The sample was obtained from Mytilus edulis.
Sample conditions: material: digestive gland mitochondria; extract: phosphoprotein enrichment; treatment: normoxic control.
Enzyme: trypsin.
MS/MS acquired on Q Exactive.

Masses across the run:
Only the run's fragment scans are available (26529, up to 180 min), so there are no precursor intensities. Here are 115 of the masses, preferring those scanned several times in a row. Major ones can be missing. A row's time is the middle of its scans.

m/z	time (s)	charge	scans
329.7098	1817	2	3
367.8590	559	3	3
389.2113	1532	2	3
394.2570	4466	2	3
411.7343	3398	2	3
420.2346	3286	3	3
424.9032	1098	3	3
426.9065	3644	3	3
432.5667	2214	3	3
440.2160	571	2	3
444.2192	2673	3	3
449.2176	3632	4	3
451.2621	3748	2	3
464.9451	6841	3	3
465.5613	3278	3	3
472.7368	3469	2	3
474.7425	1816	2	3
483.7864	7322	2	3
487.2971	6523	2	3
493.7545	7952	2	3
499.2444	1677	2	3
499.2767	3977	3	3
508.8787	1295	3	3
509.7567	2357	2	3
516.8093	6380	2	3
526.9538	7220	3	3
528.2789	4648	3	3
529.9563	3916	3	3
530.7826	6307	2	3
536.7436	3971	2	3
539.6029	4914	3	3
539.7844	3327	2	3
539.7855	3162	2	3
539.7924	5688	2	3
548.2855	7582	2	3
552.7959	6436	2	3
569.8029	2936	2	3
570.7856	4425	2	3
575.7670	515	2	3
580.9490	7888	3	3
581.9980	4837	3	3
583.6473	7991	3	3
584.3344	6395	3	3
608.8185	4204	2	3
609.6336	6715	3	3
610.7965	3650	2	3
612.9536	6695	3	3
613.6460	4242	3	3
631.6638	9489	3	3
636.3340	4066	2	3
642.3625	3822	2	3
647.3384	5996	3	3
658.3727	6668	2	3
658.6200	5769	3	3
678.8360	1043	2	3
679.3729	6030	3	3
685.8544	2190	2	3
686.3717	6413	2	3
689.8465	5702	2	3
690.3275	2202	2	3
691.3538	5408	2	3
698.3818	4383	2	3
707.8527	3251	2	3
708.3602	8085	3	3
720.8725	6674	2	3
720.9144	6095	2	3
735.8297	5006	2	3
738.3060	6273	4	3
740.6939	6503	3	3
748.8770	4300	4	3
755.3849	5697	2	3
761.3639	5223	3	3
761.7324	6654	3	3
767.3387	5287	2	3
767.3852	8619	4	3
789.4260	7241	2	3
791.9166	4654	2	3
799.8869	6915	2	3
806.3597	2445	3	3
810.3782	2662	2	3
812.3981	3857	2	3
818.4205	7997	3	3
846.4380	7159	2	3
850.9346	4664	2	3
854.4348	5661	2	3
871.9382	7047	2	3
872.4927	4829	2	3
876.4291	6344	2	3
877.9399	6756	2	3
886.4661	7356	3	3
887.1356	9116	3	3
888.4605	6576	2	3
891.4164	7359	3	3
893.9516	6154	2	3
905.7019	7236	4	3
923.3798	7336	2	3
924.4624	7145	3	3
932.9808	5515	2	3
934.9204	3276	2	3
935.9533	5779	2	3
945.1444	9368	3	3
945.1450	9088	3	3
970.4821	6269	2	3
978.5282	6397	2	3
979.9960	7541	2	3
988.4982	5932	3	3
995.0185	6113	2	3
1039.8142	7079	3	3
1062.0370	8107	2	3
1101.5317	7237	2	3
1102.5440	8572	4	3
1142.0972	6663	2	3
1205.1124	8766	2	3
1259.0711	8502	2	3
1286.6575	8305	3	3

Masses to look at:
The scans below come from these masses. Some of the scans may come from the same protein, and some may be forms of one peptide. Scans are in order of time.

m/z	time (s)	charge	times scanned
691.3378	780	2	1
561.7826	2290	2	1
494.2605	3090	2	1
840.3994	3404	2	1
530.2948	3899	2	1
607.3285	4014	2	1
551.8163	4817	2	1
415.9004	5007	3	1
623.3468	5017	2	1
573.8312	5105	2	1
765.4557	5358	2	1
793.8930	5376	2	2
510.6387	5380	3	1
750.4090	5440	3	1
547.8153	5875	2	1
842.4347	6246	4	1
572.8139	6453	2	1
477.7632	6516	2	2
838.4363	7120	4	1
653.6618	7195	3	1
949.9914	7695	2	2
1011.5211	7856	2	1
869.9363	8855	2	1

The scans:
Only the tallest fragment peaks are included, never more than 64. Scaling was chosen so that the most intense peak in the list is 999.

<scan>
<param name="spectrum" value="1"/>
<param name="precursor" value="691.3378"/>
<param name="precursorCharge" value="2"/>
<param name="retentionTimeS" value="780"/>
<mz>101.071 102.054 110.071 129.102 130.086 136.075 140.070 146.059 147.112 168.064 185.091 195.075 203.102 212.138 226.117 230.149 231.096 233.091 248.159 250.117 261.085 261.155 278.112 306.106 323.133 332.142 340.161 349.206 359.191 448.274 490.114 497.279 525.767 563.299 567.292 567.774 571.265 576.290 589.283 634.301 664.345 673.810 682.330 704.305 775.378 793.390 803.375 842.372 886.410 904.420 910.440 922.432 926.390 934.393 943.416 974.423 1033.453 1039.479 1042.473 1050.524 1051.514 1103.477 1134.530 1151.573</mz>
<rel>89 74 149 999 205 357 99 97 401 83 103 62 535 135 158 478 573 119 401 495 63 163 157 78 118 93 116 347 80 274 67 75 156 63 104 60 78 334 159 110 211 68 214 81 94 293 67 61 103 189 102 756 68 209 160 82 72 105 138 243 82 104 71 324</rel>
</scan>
Candidate peptides: {"TETKEETDVTTK": "high"}
From: TMEM38 (MEDL_2518, A0A8S3PTQ0)
Peaks accounted for:
E immonium 102.054
y_1-H2O 129.102
y_1-NH3 130.086
y_1 147.112
a_2 203.102
y_2-H2O 230.149
b_2 231.096
y_2 248.159
b_3 332.142
y_3 349.206
int(ETK) 359.191
y_4 448.274
y_9^2 525.767
y_5 563.299
y_10-NH3^2 567.774
b_5-H2O 571.265
y_10^2 576.290
b_5 589.283
y_6 664.345
p-H2O^2 682.330
y_7-H2O 775.378
y_7 793.390
y_8-H2O 904.420
y_8 922.432
b_8 934.393
b_9 1033.453
y_9 1050.524
y_10 1151.573

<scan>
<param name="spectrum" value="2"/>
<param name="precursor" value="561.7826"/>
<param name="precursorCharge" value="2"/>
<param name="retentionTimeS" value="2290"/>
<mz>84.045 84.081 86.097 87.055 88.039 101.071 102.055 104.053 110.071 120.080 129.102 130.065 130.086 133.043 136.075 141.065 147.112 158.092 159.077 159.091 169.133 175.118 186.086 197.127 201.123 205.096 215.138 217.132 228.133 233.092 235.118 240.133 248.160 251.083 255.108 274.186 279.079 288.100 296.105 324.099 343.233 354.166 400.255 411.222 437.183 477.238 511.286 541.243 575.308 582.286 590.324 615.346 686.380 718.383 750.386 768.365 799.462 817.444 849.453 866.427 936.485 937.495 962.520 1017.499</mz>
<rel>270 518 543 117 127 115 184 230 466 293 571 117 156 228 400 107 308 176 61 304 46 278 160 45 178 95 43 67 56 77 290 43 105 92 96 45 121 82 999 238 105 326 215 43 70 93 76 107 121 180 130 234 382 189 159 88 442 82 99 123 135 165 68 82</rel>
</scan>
Candidate peptides: {"C(+57.02)YIASQGPVK": "high"}
From: protein-tyrosine-phosphatase (MEDL_14427, A0A8S3QS71)
Peaks accounted for:
Q-NH3 immonium 84.045
K-NH3 immonium 84.081
L/I immonium 86.097
Q immonium 101.071
y_1-H2O 129.102
y_1-NH3 130.086
a_1 133.043
Y immonium 136.075
y_1 147.112
a_2 296.105
b_2 324.099
y_3 343.233
y_4 400.255
b_3 437.183
y_5-NH3 511.286
y_6 615.346
y_7 686.380
y_8 799.462
y_9 962.520

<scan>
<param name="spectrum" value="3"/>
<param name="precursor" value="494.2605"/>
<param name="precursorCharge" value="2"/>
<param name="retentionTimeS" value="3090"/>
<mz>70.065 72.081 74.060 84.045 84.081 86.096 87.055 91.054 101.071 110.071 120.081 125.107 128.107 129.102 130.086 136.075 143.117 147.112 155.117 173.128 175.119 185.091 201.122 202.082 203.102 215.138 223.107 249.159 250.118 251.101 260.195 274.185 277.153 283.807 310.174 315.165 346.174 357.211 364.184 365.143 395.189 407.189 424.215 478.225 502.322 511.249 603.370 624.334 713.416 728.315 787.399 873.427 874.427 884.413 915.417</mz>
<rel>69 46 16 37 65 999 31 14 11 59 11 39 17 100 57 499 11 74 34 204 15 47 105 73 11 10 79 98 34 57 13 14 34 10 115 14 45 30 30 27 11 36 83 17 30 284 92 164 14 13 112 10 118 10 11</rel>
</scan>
Candidate peptides: {"LSYISNYK": "high"}
From: Hydroxysteroid dehydrogenase-like protein 1,Very-long-chain 3-oxoacyl-CoA reductase,Very-long-chain 3-oxoacyl-CoA reductase-B,Inactive hydroxysteroid dehydrogenase-like protein 1 (MEDL_39692, A0A8S3T7W0)
Peaks accounted for:
K-NH3 immonium 84.081
L/I immonium 86.096
N immonium 87.055
y_1-H2O 129.102
y_1-NH3 130.086
Y immonium 136.075
y_1 147.112
a_2 173.128
b_2 201.122
int(SN) 202.082
int(SY-CO) 223.107
int(YI-CO) 249.159
int(SY) 251.101
int(YI) 277.153
y_2 310.174
int(ISN) 315.165
b_3-H2O 346.174
b_3 364.184
int(SNY) 365.143
y_3-NH3 407.189
y_3 424.215
int(YISN) 478.225
y_4 511.249
y_5 624.334
y_6 787.399
y_7 874.427

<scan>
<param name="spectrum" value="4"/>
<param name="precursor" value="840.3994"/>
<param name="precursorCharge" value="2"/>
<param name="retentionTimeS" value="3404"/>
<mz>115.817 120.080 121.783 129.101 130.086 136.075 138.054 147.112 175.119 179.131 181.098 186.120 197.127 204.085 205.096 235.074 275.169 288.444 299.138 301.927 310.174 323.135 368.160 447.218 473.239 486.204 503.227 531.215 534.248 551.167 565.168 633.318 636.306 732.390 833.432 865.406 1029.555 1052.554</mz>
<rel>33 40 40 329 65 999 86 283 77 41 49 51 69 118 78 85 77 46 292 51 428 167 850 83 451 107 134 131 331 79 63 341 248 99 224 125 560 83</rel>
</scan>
Candidate peptides: {"VSM(+15.99)SNDPVTVVSGDGAK with an M+1 precursor": "fairly high", "VSM(+15.99)SN(+0.98)DPVTVVSGDGAK": "very low"}
From: protein-tyrosine-phosphatase (MEDL_14427, A0A8S3QS71)
Fragments explained for the leading candidate:
y_1-H2O 129.101
y_1-NH3 130.086
y_1 147.112
y_3 275.169
y_5 447.218
y_6 534.248
y_7 633.318
y_8 732.390
y_9 833.432
y_11 1029.555

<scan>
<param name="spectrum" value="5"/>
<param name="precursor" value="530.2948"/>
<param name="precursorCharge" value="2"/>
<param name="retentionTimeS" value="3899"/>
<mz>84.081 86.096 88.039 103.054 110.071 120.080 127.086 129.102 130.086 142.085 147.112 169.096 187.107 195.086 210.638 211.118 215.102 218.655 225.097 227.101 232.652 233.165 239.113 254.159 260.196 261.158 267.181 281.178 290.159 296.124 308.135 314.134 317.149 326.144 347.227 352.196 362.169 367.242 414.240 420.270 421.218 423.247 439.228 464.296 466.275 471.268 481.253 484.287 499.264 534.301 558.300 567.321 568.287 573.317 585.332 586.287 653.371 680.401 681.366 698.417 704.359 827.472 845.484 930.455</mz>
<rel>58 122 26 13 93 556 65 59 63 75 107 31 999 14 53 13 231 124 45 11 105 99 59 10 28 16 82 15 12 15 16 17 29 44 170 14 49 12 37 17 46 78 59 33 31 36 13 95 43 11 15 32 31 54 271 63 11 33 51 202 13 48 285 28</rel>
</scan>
Candidate peptides: {"DVFLTHSLK": "high"}
From: TraB domain-containing protein (MEDL_27325, A0A8S3RWN0)
Peaks accounted for:
K-NH3 immonium 84.081
L/I immonium 86.096
a_1 88.039
H immonium 110.071
F immonium 120.080
y_1-H2O 129.102
y_1-NH3 130.086
y_1 147.112
a_2 187.107
int(TH-CO) 211.118
b_2 215.102
int(HS) 225.097
int(FL-CO) 233.165
int(TH) 239.113
y_2 260.196
int(FL) 261.158
int(THS-H2O) 308.135
int(THS) 326.144
y_3 347.227
int(LTH) 352.196
b_3 362.169
y_7-H2O^2 414.240
y_7^2 423.247
int(LTHS) 439.228
y_4-H2O 466.275
y_4 484.287
int(FLTH) 499.264
y_5-H2O 567.321
y_5 585.332
y_6-H2O 680.401
y_6 698.417
y_7-H2O 827.472
y_7 845.484
Probably co-isolated: LPRPPPPEMPESLK, charge 3, m/z 529.96; its peaks: b_3 367.242, b_4 464.296, y_6 704.359, y_8 930.455

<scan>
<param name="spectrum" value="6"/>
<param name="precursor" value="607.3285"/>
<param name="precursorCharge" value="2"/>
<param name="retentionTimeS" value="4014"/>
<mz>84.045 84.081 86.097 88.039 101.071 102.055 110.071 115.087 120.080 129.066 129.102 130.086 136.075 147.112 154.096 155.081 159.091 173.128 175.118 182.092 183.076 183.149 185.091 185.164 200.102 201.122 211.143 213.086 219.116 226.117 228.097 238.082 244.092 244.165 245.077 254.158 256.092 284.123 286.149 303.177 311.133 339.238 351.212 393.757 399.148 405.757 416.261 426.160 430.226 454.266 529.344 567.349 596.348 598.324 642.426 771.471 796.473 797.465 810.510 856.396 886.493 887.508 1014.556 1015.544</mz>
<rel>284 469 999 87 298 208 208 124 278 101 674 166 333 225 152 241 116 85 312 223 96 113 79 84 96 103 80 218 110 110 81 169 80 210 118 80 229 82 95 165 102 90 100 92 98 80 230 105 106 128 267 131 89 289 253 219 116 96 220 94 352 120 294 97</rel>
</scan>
Candidate peptides: {"QAQDELLLQR": "high"}
From: GH3 domain-containing protein (MEDL_46063, A0A8S3TQ12)
Peaks accounted for:
E-H2O immonium 84.045
L/I immonium 86.097
D immonium 88.039
a_1 101.071
E immonium 102.055
y_1 175.118
b_2-H2O 182.092
b_2-NH3 183.076
b_2 200.102
y_2-NH3 286.149
y_2 303.177
b_3-NH3 311.133
y_3 416.261
b_4-NH3 426.160
y_4 529.344
p-H2O^2 598.324
y_5 642.426
y_6 771.471
y_7 886.493
y_8 1014.556

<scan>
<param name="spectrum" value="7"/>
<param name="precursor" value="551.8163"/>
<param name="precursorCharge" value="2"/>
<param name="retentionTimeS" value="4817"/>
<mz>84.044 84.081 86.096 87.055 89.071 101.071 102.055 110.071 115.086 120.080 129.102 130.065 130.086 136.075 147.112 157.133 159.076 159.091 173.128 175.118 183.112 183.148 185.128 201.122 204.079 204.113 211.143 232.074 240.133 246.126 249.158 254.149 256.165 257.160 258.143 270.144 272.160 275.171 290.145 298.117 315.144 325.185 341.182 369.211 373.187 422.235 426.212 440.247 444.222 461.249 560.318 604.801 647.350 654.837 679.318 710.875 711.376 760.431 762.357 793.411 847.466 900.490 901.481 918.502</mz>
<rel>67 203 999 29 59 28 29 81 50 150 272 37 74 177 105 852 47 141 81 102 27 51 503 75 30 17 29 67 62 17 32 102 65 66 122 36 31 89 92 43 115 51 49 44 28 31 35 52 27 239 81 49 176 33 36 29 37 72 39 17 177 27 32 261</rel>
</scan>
Candidate peptides: {"ALASLSVWQK": "high"}
From: TraB domain-containing protein (MEDL_27325, A0A8S3RWN0)
Peaks accounted for:
Q-NH3 immonium 84.044
K-NH3 immonium 84.081
L/I immonium 86.096
Q immonium 101.071
y_1-H2O 129.102
y_1-NH3 130.086
y_1 147.112
a_2 157.133
int(AS) 159.076
W immonium 159.091
int(SL-CO) 173.128
int(SL-H2O) 183.112
b_2 185.128
int(SL) 201.122
int(LAS-H2O) 254.149
b_3 256.165
y_2-H2O 257.160
y_2-NH3 258.143
int(LAS) 272.160
y_2 275.171
int(WQ) 315.144
b_4-H2O 325.185
int(SVW) 373.187
y_3-NH3 444.222
y_3 461.249
y_4 560.318
y_5 647.350
y_6 760.431
y_7 847.466
y_8-H2O 900.490
y_8-NH3 901.481
y_8 918.502

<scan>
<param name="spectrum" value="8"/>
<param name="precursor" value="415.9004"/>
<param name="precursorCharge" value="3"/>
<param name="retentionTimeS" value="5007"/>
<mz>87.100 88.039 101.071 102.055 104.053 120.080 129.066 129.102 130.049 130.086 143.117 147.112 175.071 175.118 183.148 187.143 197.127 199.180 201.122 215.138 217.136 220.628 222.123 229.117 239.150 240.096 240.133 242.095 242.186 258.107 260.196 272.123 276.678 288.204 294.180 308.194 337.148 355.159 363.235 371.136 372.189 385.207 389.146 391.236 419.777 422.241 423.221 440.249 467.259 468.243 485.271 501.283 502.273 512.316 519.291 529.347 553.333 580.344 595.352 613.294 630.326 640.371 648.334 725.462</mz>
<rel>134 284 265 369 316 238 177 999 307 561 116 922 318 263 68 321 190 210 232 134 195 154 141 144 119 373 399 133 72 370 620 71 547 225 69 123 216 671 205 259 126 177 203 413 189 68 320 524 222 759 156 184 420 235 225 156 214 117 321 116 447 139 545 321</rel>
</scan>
Candidate peptides: {"QKDLLEQMLK": "high"}
From: TraB domain-containing protein (MEDL_27325, A0A8S3RWN0)
Peaks accounted for:
D immonium 88.039
a_1 101.071
E immonium 102.055
M immonium 104.053
b_2-H2O^2 120.080
y_1-H2O 129.102
y_1-NH3 130.086
y_1 147.112
int(DL-CO) 201.122
int(DL) 229.117
b_2-H2O 239.150
int(EQ-H2O) 240.096
b_2-NH3 240.133
y_2-H2O 242.186
int(EQ) 258.107
y_2 260.196
b_3-NH3 355.159
int(EQM-H2O) 371.136
b_3 372.189
int(EQM) 389.146
y_3 391.236
b_4-H2O 467.259
b_4-NH3 468.243
b_4 485.271
y_4-H2O 501.283
y_4-NH3 502.273
y_4 519.291
b_5-H2O 580.344
y_5-H2O 630.326
y_5 648.334

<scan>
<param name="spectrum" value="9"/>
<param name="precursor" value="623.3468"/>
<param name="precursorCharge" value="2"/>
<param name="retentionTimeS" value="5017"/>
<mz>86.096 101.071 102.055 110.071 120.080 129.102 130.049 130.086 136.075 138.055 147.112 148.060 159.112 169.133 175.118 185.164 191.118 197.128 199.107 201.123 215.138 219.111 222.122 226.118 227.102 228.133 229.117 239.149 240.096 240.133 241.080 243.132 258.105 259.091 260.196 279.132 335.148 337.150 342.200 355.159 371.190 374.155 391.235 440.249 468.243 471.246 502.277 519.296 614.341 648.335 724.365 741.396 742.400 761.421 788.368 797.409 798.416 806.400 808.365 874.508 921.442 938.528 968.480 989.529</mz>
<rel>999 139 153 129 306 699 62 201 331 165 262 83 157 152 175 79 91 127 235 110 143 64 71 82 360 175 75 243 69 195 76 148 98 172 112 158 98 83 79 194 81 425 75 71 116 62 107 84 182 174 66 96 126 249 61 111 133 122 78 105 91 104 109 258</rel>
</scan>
The same neutral mass as scan 8, in a different charge state and at about the same time. Shared peaks include scan 8's y_1, y_2, y_3, y_4 and y_5.
Candidate peptides: {"QKDLLEQMLK": "high"}
From: TraB domain-containing protein (MEDL_27325, A0A8S3RWN0)
Peaks accounted for:
L/I immonium 86.096
a_1 101.071
E immonium 102.055
y_1-H2O 129.102
y_1-NH3 130.086
y_1 147.112
b_2-H2O 239.149
b_2-NH3 240.133
y_2 260.196
int(DLL) 342.200
b_3-NH3 355.159
int(LEQ) 371.190
y_3 391.235
b_4-NH3 468.243
int(DLLE) 471.246
y_4 519.296
p-H2O^2 614.341
y_5 648.335
y_6 761.421
y_7 874.508
b_8-H2O 968.480
y_8 989.529

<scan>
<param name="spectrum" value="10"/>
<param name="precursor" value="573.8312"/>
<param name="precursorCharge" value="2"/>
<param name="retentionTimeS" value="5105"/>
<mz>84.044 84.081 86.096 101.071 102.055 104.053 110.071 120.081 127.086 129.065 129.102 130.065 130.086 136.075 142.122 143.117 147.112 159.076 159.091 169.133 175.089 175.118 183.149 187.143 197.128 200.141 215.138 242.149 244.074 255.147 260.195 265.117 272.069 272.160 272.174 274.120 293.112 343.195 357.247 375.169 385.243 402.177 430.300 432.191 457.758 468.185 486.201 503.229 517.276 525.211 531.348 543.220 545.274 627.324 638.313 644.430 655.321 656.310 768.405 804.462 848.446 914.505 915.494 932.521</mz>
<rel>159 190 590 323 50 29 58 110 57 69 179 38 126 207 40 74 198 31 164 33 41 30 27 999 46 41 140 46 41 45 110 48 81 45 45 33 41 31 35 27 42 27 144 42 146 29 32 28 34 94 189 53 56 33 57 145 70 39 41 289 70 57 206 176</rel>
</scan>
Candidate peptides: {"TLQC(+57.02)LTGLIK": "high"}
From: Hydroxysteroid dehydrogenase-like protein 1,Very-long-chain 3-oxoacyl-CoA reductase,Very-long-chain 3-oxoacyl-CoA reductase-B,Inactive hydroxysteroid dehydrogenase-like protein 1 (MEDL_39692, A0A8S3T7W0)
Peaks accounted for:
Q-NH3 immonium 84.044
K-NH3 immonium 84.081
L/I immonium 86.096
Q immonium 101.071
y_1-H2O 129.102
y_1-NH3 130.086
y_1 147.112
int(TG) 159.076
a_2 187.143
b_2-H2O 197.128
b_2 215.138
int(LQ) 242.149
y_2 260.195
int(LTG) 272.160
int(C(+57.02)L) 274.120
b_3 343.195
int(C(+57.02)LT) 375.169
int(LTGL) 385.243
int(LQC(+57.02)) 402.177
y_4 430.300
int(C(+57.02)LTG) 432.191
y_8-H2O^2 457.758
b_4-NH3 486.201
b_4 503.229
y_5 531.348
y_6 644.430
y_7 804.462
y_8-H2O 914.505
y_8-NH3 915.494
y_8 932.521

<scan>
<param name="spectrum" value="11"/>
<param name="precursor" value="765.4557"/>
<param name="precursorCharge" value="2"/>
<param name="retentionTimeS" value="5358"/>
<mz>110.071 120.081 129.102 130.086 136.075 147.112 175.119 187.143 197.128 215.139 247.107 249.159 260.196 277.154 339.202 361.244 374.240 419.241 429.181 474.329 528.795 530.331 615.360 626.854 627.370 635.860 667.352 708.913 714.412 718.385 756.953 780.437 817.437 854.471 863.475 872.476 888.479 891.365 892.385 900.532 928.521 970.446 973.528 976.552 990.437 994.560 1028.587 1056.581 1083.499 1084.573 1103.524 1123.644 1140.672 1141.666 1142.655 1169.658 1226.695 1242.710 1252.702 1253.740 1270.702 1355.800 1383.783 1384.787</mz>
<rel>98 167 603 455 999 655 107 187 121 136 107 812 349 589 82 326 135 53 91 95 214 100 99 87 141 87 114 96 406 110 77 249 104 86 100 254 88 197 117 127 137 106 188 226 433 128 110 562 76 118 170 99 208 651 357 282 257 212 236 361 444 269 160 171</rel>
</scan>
Candidate peptides: {"LYLGDRPIQITLK": "high"}
From: TraB domain-containing protein (MEDL_27325, A0A8S3RWN0)
Peaks accounted for:
y_1-H2O 129.102
y_1-NH3 130.086
Y immonium 136.075
y_1 147.112
int(IT-CO) 187.143
int(IT-H2O) 197.128
int(IT) 215.139
a_2 249.159
y_2 260.196
b_2 277.154
int(PIQ) 339.202
y_3 361.244
y_4 474.329
b_9^2 528.795
b_11-H2O^2 626.854
b_11^2 635.860
y_12^2 708.913
b_6 718.385
a_8 900.532
b_8 928.521
a_9 1028.587
b_9 1056.581
y_10-NH3 1123.644
y_10 1140.672
a_10 1141.666
b_10 1169.658
a_11 1242.710
b_11-H2O 1252.702
y_11 1253.740
b_11 1270.702
a_12 1355.800
b_12 1383.783
b_12+i 1384.787

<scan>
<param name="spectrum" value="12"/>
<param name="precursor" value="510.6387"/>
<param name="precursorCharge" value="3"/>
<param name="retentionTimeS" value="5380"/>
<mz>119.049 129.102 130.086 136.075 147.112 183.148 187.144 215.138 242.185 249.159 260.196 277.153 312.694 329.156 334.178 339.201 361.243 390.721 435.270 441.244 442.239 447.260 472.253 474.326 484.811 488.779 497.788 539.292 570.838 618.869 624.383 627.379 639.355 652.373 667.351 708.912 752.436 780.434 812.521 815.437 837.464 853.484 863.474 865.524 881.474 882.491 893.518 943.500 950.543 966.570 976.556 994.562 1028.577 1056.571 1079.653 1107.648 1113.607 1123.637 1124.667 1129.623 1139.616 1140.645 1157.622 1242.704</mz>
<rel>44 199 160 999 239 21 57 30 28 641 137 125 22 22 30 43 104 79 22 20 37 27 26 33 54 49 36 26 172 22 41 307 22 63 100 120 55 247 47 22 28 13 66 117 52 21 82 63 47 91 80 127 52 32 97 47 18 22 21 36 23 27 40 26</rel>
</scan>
The same neutral mass as scan 11, at another charge and at about the same time. The peaks in common include that scan's b_2, b_9, y_1, y_2, y_3, y_4 and y_12^2.
Candidate peptides: {"LYLGDRPIQITLK": "high"}
From: TraB domain-containing protein (MEDL_27325, A0A8S3RWN0)
Peaks accounted for:
y_1-H2O 129.102
y_1-NH3 130.086
Y immonium 136.075
y_1 147.112
int(IT-CO) 187.144
int(IT) 215.138
y_2-H2O 242.185
a_2 249.159
y_2 260.196
b_2 277.153
int(GDR) 329.156
int(PIQ) 339.201
y_3 361.243
int(LGDR) 442.239
b_4 447.260
y_4 474.326
y_8^2 484.811
y_10^2 570.838
y_11-NH3^2 618.869
y_11^2 627.379
y_12^2 708.912
y_7 812.521
b_7 815.437
a_9 1028.577
b_9 1056.571
y_10-NH3 1123.637

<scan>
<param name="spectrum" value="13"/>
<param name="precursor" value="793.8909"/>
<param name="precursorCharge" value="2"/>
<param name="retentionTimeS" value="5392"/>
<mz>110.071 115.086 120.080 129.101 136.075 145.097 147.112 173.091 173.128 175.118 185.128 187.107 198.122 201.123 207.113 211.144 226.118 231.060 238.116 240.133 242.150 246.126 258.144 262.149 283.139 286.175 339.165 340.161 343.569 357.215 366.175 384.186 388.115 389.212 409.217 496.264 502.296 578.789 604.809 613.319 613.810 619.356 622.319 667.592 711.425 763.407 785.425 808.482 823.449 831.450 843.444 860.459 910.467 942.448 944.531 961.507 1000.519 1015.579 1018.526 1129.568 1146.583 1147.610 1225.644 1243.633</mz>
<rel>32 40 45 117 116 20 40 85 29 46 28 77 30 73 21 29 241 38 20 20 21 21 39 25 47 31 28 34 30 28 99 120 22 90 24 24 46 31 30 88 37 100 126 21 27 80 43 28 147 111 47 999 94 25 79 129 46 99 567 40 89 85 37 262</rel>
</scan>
Candidate peptides: {"DDIPQGTPGSPIFSR": "high"}
From: TMEM38 (MEDL_2518, A0A8S3PTQ0)
Peaks accounted for:
F immonium 120.080
y_1 175.118
int(PQ-CO) 198.122
int(IP) 211.144
int(PQ) 226.118
b_2 231.060
y_2 262.149
int(PQG) 283.139
int(PGSP) 339.165
int(PQGT) 384.186
y_3 409.217
y_12-H2O^2 613.319
y_12-NH3^2 613.810
y_5 619.356
y_12^2 622.319
y_7 763.407
y_8 860.459
y_9 961.507
y_10-H2O 1000.519
y_10 1018.526
y_11-NH3 1129.568
y_11 1146.583
y_12 1243.633

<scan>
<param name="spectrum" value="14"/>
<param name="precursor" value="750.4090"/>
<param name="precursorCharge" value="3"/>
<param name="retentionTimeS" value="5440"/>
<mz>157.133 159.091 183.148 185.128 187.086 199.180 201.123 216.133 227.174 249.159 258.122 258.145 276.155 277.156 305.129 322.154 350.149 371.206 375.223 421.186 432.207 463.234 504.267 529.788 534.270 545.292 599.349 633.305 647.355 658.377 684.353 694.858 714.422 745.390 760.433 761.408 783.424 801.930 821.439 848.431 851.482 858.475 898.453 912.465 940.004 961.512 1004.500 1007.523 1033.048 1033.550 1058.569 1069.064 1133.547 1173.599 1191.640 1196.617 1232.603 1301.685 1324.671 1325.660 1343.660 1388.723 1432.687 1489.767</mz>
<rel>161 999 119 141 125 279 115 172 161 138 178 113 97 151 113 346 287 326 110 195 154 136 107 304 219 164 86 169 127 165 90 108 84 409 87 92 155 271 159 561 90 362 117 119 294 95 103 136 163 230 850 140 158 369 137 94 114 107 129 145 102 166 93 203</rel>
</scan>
Candidate peptides: {"LAWYLITSKDPISKEEVEK": "high"}
From: TraB domain-containing protein (MEDL_27325, A0A8S3RWN0)
Peaks accounted for:
a_2 157.133
W immonium 159.091
b_2 185.128
int(LI-CO) 199.180
int(IS) 201.123
int(SK) 216.133
int(LI) 227.174
int(YL-CO) 249.159
int(AW) 258.122
y_2-H2O 258.145
y_2 276.155
int(YL) 277.156
int(WY-CO) 322.154
int(WY) 350.149
b_3 371.206
y_3 375.223
int(AWY) 421.186
int(TSKD) 432.207
int(WYL) 463.234
y_4 504.267
y_9^2 529.788
b_4 534.270
y_5 633.305
b_5 647.355
int(PISKEE) 684.353
y_12^2 694.858
y_13^2 745.390
b_6 760.433
y_6 761.408
y_14^2 801.930
y_7 848.431
y_15^2 858.475
y_16^2 940.004
y_8 961.512
y_17^2 1033.048
y_17^2+i 1033.550
y_9 1058.569
y_10 1173.599
b_10 1191.640
y_11 1301.685
y_12 1388.723
y_13 1489.767

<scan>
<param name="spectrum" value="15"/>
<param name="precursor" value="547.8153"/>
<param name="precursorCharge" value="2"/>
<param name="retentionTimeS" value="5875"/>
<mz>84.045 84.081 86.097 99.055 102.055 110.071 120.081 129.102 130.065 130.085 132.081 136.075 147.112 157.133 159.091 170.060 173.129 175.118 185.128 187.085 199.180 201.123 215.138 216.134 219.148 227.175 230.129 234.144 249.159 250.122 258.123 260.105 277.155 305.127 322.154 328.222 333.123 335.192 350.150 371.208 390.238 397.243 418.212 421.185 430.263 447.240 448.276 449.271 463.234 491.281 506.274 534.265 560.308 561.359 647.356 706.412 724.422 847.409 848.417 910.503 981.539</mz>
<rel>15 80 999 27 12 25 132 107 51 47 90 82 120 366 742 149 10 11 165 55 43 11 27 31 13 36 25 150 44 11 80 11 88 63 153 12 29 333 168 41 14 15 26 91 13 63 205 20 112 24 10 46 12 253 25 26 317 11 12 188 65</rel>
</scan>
Relative to scan 14, the neutral mass is about 1154.59 Da lighter. Shared peaks include that scan's b_2, b_3, b_4 and b_5.
Candidate peptides: {"LAWYLITSK": "high"}
From: TraB domain-containing protein (MEDL_27325, A0A8S3RWN0)
Peaks accounted for:
K-NH3 immonium 84.081
L/I immonium 86.097
y_1-H2O 129.102
y_1-NH3 130.085
Y immonium 136.075
y_1 147.112
a_2 157.133
W immonium 159.091
b_2 185.128
int(LI-CO) 199.180
int(IT) 215.138
y_2-H2O 216.134
int(LI) 227.175
int(AW-CO) 230.129
y_2 234.144
int(YL-CO) 249.159
int(AW) 258.123
int(YL) 277.155
int(WY-CO) 322.154
int(LIT) 328.222
y_3 335.192
int(WY) 350.150
b_3 371.208
int(YLI) 390.238
int(AWY) 421.185
y_4-H2O 430.263
y_7-NH3^2 447.240
y_4 448.276
int(WYL) 463.234
a_4 506.274
b_4 534.265
y_5 561.359
b_5 647.356
y_6-H2O 706.412
y_6 724.422
y_7 910.503
y_8 981.539

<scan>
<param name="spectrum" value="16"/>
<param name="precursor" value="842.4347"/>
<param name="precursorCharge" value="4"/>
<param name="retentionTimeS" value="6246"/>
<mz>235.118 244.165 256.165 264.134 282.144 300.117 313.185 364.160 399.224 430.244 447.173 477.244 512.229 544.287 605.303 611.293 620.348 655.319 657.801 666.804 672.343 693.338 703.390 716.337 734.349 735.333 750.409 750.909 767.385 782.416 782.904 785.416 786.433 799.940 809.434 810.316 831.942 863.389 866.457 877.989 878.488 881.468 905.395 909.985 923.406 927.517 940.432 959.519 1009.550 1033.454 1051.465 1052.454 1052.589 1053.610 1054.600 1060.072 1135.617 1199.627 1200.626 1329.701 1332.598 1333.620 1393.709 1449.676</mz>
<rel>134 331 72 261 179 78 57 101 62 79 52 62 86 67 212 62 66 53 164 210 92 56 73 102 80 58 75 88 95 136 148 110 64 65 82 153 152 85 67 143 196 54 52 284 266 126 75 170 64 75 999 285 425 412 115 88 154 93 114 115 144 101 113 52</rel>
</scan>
Candidate peptides: {"STEEPHELQPTTVVGVVGIGHM(+15.99)PGIIQNWPK": "high"}
From: TraB domain-containing protein (MEDL_27325, A0A8S3RWN0)
Peaks accounted for:
int(PH) 235.118
y_2 244.165
int(VVG) 256.165
y_4-NH3^2 264.134
b_3-H2O 300.117
int(GVVG) 313.185
int(EPH) 364.160
int(PTTV) 399.224
y_3 430.244
b_4 447.173
int(PHEL) 477.244
y_4 544.287
int(PHELQ) 605.303
y_5-NH3 655.319
b_12-H2O^2 666.804
y_5 672.343
b_13-H2O^2 716.337
y_14-CH4SO^2 750.409
y_14-CH4SO^2+i 750.909
y_14^2 782.416
y_6 785.416
y_15-CH4SO^2 799.940
b_7 810.316
y_15^2 831.942
y_17-CH4SO^2 877.989
y_17-CH4SO^2+i 878.488
y_16^2 881.468
b_8-H2O 905.395
y_17^2 909.985
b_8 923.406
y_18-CH4SO^2 927.517
y_18^2 959.519
b_9-H2O 1033.454
b_9 1051.465
y_9 1052.589
y_10-CH4SO 1135.617
y_10 1199.627
y_10+i 1200.626
y_12-CH4SO 1329.701
b_12-H2O 1332.598
y_12 1393.709
b_13 1449.676

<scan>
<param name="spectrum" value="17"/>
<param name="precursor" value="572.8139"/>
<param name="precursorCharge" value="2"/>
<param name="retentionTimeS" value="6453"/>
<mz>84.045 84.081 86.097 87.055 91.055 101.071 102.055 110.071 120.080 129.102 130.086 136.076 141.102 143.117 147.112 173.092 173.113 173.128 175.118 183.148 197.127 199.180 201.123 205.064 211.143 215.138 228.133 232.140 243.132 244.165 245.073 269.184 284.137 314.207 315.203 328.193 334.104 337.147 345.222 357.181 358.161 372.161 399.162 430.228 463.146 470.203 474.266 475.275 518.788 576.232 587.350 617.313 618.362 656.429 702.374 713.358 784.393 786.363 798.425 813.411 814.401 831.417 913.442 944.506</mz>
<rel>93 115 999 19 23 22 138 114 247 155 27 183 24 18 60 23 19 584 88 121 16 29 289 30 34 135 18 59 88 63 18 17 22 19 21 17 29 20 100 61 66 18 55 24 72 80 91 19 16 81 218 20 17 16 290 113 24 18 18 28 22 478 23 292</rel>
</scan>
Candidate peptides: {"SLIEDIELGR": "high"}
From: GH3 domain-containing protein (MEDL_46063, A0A8S3TQ12)
Peaks accounted for:
E-H2O immonium 84.045
L/I immonium 86.097
E immonium 102.055
a_2 173.128
y_1 175.118
b_2 201.123
int(IE-CO) 215.138
y_2 232.140
int(IE) 243.132
b_3 314.207
y_3-NH3 328.193
y_3 345.222
int(IED) 358.161
y_4 474.266
y_5 587.350
y_6 702.374
y_7-H2O 813.411
y_7 831.417
y_8 944.506

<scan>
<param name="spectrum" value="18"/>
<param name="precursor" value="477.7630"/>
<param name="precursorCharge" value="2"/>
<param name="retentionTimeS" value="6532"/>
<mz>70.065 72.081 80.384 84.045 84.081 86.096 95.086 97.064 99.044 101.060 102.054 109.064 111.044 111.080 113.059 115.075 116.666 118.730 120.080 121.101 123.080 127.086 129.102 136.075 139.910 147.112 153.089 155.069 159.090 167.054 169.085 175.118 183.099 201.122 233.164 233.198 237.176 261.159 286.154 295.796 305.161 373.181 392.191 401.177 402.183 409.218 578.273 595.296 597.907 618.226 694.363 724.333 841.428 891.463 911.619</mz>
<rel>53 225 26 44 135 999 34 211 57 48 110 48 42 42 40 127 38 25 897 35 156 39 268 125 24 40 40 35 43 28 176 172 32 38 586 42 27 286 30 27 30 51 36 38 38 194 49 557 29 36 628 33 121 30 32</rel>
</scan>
Candidate peptides: {"LFVWSFR": "high"}
From: TraB domain-containing protein (MEDL_27325, A0A8S3RWN0)
Peaks accounted for:
V immonium 72.081
L/I immonium 86.096
F immonium 120.080
W immonium 159.090
y_1 175.118
a_2 233.164
b_2 261.159
int(VW) 286.154
y_2-NH3 305.161
y_3-NH3 392.191
y_3 409.218
y_4-NH3 578.273
y_4 595.296
y_5 694.363
y_6 841.428

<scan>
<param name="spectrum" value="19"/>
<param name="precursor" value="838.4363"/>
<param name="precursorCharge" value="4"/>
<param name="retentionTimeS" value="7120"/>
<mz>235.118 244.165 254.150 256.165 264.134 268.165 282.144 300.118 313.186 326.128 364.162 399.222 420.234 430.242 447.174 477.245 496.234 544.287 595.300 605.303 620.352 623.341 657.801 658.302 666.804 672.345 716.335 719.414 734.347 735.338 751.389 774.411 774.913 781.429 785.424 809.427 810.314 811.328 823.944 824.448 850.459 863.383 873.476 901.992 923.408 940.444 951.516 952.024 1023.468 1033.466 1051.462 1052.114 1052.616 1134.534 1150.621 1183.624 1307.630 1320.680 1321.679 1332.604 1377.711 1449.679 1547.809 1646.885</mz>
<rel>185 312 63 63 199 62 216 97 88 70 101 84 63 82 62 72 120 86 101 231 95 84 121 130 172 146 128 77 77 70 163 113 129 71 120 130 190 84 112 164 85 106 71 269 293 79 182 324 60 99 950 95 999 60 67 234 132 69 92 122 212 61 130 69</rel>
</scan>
Relative to scan 16, this peptide measures about 15.99 Da lighter. Recurring here: scan 16's b_8, b_9, b_13, y_2, y_3, y_4, y_5 and y_6. Shifted by that mass, divided by the ion's charge: that scan's y_10 to 1183.624, y_12 to 1377.711, y_14^2 to 774.411, y_15^2 to 823.944, y_16^2 to 873.476.
Candidate peptides: {"STEEPHELQPTTVVGVVGIGHMPGIIQNWPK": "high"}
From: TraB domain-containing protein (MEDL_27325, A0A8S3RWN0)
Peaks accounted for:
int(PH) 235.118
y_2 244.165
int(VVG) 256.165
y_4-NH3^2 264.134
int(PGI) 268.165
b_3-H2O 300.118
int(GVVG) 313.186
int(GHM) 326.128
int(EPH) 364.162
int(PTTV) 399.222
y_3 430.242
b_4 447.174
int(PHEL) 477.245
y_4 544.287
int(PHELQ) 605.303
b_12-H2O^2 666.804
y_5 672.345
b_13-H2O^2 716.335
y_14^2 774.411
y_14^2+i 774.913
y_6 785.424
b_7 810.314
y_15^2 823.944
y_15^2+i 824.448
y_16^2 873.476
y_17^2 901.992
b_8 923.408
y_18^2 951.516
y_18^2+i 952.024
a_9 1023.468
b_9-H2O 1033.466
b_9 1051.462
y_22^2 1150.621
y_10 1183.624
y_11 1320.680
y_11+i 1321.679
b_12-H2O 1332.604
y_12 1377.711
b_13 1449.679
y_14 1547.809
y_15 1646.885

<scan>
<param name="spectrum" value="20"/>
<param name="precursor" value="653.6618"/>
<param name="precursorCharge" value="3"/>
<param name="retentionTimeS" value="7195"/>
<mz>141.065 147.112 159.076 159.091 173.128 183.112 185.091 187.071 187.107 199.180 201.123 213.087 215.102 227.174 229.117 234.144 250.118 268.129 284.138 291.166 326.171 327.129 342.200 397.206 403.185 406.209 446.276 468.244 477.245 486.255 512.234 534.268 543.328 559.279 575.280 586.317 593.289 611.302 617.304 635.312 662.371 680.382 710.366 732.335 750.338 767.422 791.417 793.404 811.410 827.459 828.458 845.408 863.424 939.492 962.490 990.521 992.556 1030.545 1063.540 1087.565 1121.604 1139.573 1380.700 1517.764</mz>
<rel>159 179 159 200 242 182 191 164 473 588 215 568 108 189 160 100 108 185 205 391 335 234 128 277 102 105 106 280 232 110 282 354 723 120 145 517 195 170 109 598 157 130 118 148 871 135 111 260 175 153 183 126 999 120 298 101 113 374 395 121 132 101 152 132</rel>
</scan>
Candidate peptides: {"ADPDLPSTVTVLDTGWGSK": "high"}
From: TraB domain-containing protein (MEDL_27325, A0A8S3RWN0)
Peaks accounted for:
y_1 147.112
a_2 159.076
W immonium 159.091
b_2 187.071
y_2 234.144
y_3 291.166
int(PDL) 326.171
y_4 477.245
int(PSTVT) 486.255
b_5 512.234
y_5 534.268
int(PDLPST) 611.302
y_6-H2O 617.304
y_6 635.312
y_7-H2O 732.335
y_7 750.338
y_8-H2O 845.408
y_8 863.424
y_9 962.490
y_10 1063.540

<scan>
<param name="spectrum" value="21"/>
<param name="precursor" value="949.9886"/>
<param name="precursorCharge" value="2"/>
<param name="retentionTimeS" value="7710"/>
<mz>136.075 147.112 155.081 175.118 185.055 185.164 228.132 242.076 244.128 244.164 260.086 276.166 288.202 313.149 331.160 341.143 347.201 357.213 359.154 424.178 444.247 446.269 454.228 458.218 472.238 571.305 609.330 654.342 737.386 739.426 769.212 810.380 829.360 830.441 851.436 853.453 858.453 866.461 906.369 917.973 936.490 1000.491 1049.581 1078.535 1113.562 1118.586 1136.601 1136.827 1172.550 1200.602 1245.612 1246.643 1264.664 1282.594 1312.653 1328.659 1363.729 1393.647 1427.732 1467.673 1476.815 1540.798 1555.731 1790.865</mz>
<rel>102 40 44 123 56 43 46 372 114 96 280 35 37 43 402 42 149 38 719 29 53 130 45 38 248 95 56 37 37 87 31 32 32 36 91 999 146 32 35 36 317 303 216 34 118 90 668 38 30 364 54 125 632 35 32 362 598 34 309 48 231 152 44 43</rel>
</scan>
Candidate peptides: {"DSGVIVQSLM(+15.99)PFYVATR": "high"}
From: Hydroxysteroid dehydrogenase-like protein 1,Very-long-chain 3-oxoacyl-CoA reductase,Very-long-chain 3-oxoacyl-CoA reductase-B,Inactive hydroxysteroid dehydrogenase-like protein 1 (MEDL_39692, A0A8S3T7W0)
Peaks accounted for:
Y immonium 136.075
y_1 175.118
b_2-H2O 185.055
int(VQ) 228.132
b_3-H2O 242.076
int(SGV) 244.128
b_3 260.086
y_2 276.166
a_4 331.160
b_4-H2O 341.143
y_3 347.201
int(SGVI) 357.213
b_4 359.154
y_4 446.269
b_5-H2O 454.228
b_5 472.238
b_6 571.305
y_5 609.330
y_7 853.453
y_8-CH4SO 936.490
y_8 1000.491
y_9 1113.562
y_10-CH4SO 1136.601
y_10 1200.602
y_11-CH4SO 1264.664
y_11 1328.659
y_12-CH4SO 1363.729
y_12 1427.732
y_13-CH4SO 1476.815
y_13 1540.798

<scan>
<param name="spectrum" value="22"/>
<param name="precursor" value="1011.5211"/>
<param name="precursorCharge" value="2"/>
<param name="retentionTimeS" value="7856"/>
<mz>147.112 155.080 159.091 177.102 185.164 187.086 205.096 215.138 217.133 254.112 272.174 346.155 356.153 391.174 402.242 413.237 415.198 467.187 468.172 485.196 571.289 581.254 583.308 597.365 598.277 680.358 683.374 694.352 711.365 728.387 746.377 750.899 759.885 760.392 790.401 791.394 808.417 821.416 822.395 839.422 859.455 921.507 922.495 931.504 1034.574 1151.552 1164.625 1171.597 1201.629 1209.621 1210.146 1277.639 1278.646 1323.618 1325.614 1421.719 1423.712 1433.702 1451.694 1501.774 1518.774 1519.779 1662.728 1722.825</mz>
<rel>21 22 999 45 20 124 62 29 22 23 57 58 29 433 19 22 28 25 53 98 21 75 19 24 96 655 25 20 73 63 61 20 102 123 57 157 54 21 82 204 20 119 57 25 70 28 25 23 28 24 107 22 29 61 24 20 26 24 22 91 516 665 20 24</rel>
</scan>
Candidate peptides: {"GFWIPGSNELLQPSFTTK": "high"}
From: TMEM38 (MEDL_2518, A0A8S3PTQ0)
Peaks accounted for:
y_1 147.112
int(PG) 155.080
W immonium 159.091
a_2 177.102
b_2-H2O 187.086
b_2 205.096
int(PGSN) 356.153
b_3 391.174
int(PGSNE) 485.196
y_5 583.308
int(PGSNEL) 598.277
y_6 680.358
y_13^2 711.365
y_14^2 759.885
y_14^2+i 760.392
y_7-H2O 790.401
y_7-NH3 791.394
y_7 808.417
y_8 921.507
y_9 1034.574
y_13 1421.719
y_14 1518.774
y_14+i 1519.779

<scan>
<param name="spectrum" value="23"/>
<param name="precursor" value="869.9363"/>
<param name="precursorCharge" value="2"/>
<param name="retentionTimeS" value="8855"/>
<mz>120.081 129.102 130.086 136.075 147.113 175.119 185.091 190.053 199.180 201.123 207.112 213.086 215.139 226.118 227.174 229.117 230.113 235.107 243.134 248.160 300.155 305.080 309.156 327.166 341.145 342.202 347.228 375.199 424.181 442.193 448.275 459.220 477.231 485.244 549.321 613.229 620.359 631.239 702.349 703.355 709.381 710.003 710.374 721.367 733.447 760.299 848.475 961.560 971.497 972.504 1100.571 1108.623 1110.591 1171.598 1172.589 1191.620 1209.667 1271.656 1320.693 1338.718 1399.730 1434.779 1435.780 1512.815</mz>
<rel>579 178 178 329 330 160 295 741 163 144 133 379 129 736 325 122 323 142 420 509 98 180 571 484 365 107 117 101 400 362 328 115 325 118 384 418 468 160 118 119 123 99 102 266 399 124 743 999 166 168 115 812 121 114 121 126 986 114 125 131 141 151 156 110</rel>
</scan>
Candidate peptides: {"(+42.01)-M(+15.99)DPQTFLDIATTVTK": "high"}
From: TMEM38 (MEDL_2518, A0A8S3PTQ0)
Peaks accounted for:
F immonium 120.081
y_1-H2O 129.102
y_1-NH3 130.086
y_1 147.113
int(DP-CO) 185.091
b_1 190.053
int(TV) 201.123
int(DP) 213.086
int(PQ) 226.118
int(LD) 229.117
int(QT) 230.113
y_2 248.160
int(DIA) 300.155
b_2 305.080
int(PQT-H2O) 309.156
int(PQT) 327.166
int(DPQ) 341.145
int(LDI) 342.202
y_3 347.228
int(DPQT) 442.193
y_4 448.275
int(TFLD) 477.231
y_5 549.321
b_5-H2O 613.229
y_6 620.359
b_5 631.239
int(PQTFLD) 702.349
y_13-NH3^2 709.381
y_7 733.447
b_6-H2O 760.299
y_8 848.475
y_9 961.560
y_10 1108.623
y_11 1209.667
y_12-NH3 1320.693
y_13 1434.779
y_13+i 1435.780

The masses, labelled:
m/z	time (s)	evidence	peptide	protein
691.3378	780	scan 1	TETKEETDVTTK	TMEM38 (A0A8S3PTQ0)
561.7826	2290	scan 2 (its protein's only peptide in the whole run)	C(+57.02)YIASQGPVK	protein-tyrosine-phosphatase (A0A8S3QS71) (rests on one peptide)
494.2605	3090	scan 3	LSYISNYK	Hydroxysteroid dehydrogenase-like protein 1,Very-long-chain 3-oxoacyl-CoA reductase,Very-long-chain 3-oxoacyl-CoA reductase-B,Inactive hydroxysteroid dehydrogenase-like protein 1 (A0A8S3T7W0)
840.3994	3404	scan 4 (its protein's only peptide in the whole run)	VSM(+15.99)SNDPVTVVSGDGAK with an M+1 precursor	protein-tyrosine-phosphatase (A0A8S3QS71) (rests on one peptide)
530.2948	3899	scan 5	DVFLTHSLK	TraB domain-containing protein (A0A8S3RWN0)
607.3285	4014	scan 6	QAQDELLLQR	GH3 domain-containing protein (A0A8S3TQ12)
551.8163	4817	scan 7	ALASLSVWQK	TraB domain-containing protein (A0A8S3RWN0)
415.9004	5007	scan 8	QKDLLEQMLK	TraB domain-containing protein (A0A8S3RWN0)
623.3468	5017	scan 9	QKDLLEQMLK	TraB domain-containing protein (A0A8S3RWN0)
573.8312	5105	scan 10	TLQC(+57.02)LTGLIK	Hydroxysteroid dehydrogenase-like protein 1,Very-long-chain 3-oxoacyl-CoA reductase,Very-long-chain 3-oxoacyl-CoA reductase-B,Inactive hydroxysteroid dehydrogenase-like protein 1 (A0A8S3T7W0)
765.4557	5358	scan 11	LYLGDRPIQITLK	TraB domain-containing protein (A0A8S3RWN0)
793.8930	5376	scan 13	DDIPQGTPGSPIFSR	TMEM38 (A0A8S3PTQ0)
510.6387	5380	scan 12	LYLGDRPIQITLK	TraB domain-containing protein (A0A8S3RWN0)
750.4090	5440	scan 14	LAWYLITSKDPISKEEVEK	TraB domain-containing protein (A0A8S3RWN0)
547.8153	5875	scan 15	LAWYLITSK	TraB domain-containing protein (A0A8S3RWN0)
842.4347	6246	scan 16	STEEPHELQPTTVVGVVGIGHM(+15.99)PGIIQNWPK	TraB domain-containing protein (A0A8S3RWN0)
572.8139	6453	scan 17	SLIEDIELGR	GH3 domain-containing protein (A0A8S3TQ12)
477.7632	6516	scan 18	LFVWSFR	TraB domain-containing protein (A0A8S3RWN0)
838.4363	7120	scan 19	STEEPHELQPTTVVGVVGIGHMPGIIQNWPK	TraB domain-containing protein (A0A8S3RWN0)
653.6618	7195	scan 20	ADPDLPSTVTVLDTGWGSK	TraB domain-containing protein (A0A8S3RWN0)
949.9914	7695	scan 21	DSGVIVQSLM(+15.99)PFYVATR	Hydroxysteroid dehydrogenase-like protein 1,Very-long-chain 3-oxoacyl-CoA reductase,Very-long-chain 3-oxoacyl-CoA reductase-B,Inactive hydroxysteroid dehydrogenase-like protein 1 (A0A8S3T7W0)
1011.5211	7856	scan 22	GFWIPGSNELLQPSFTTK	TMEM38 (A0A8S3PTQ0)
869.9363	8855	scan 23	(+42.01)-M(+15.99)DPQTFLDIATTVTK	TMEM38 (A0A8S3PTQ0)

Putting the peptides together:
- Scans 1, 13, 22 and 23: 4 peptides of TMEM38 (MEDL_2518, A0A8S3PTQ0). These scans cover residues 1-15, 36-50, 173-190 and 264-275 of its 283 residues.
- Scans 2 and 4: 2 peptides of protein-tyrosine-phosphatase (MEDL_14427, A0A8S3QS71). These scans cover residues 800-809 and 1197-1213 of its 1266 residues.
- Scans 3, 10 and 21: 3 peptides of Hydroxysteroid dehydrogenase-like protein 1,Very-long-chain 3-oxoacyl-CoA reductase,Very-long-chain 3-oxoacyl-CoA reductase-B,Inactive hydroxysteroid dehydrogenase-like protein 1 (MEDL_39692, A0A8S3T7W0). These scans cover residues 37-46, 56-63 and 276-292 of its 386 residues.
- Scans 5, 7, 8, 9, 11, 12, 14, 15, 16, 18, 19 and 20: 9 peptides of TraB domain-containing protein (MEDL_27325, A0A8S3RWN0). These scans cover residues 59-77, 189-201, 203-212, 215-233, 236-245, 263-271, 279-309 and 329-335 of its 363 residues.
- Scans 6 and 17: 2 peptides of GH3 domain-containing protein (MEDL_46063, A0A8S3TQ12). These scans cover residues 102-111 and 308-317 of its 641 residues.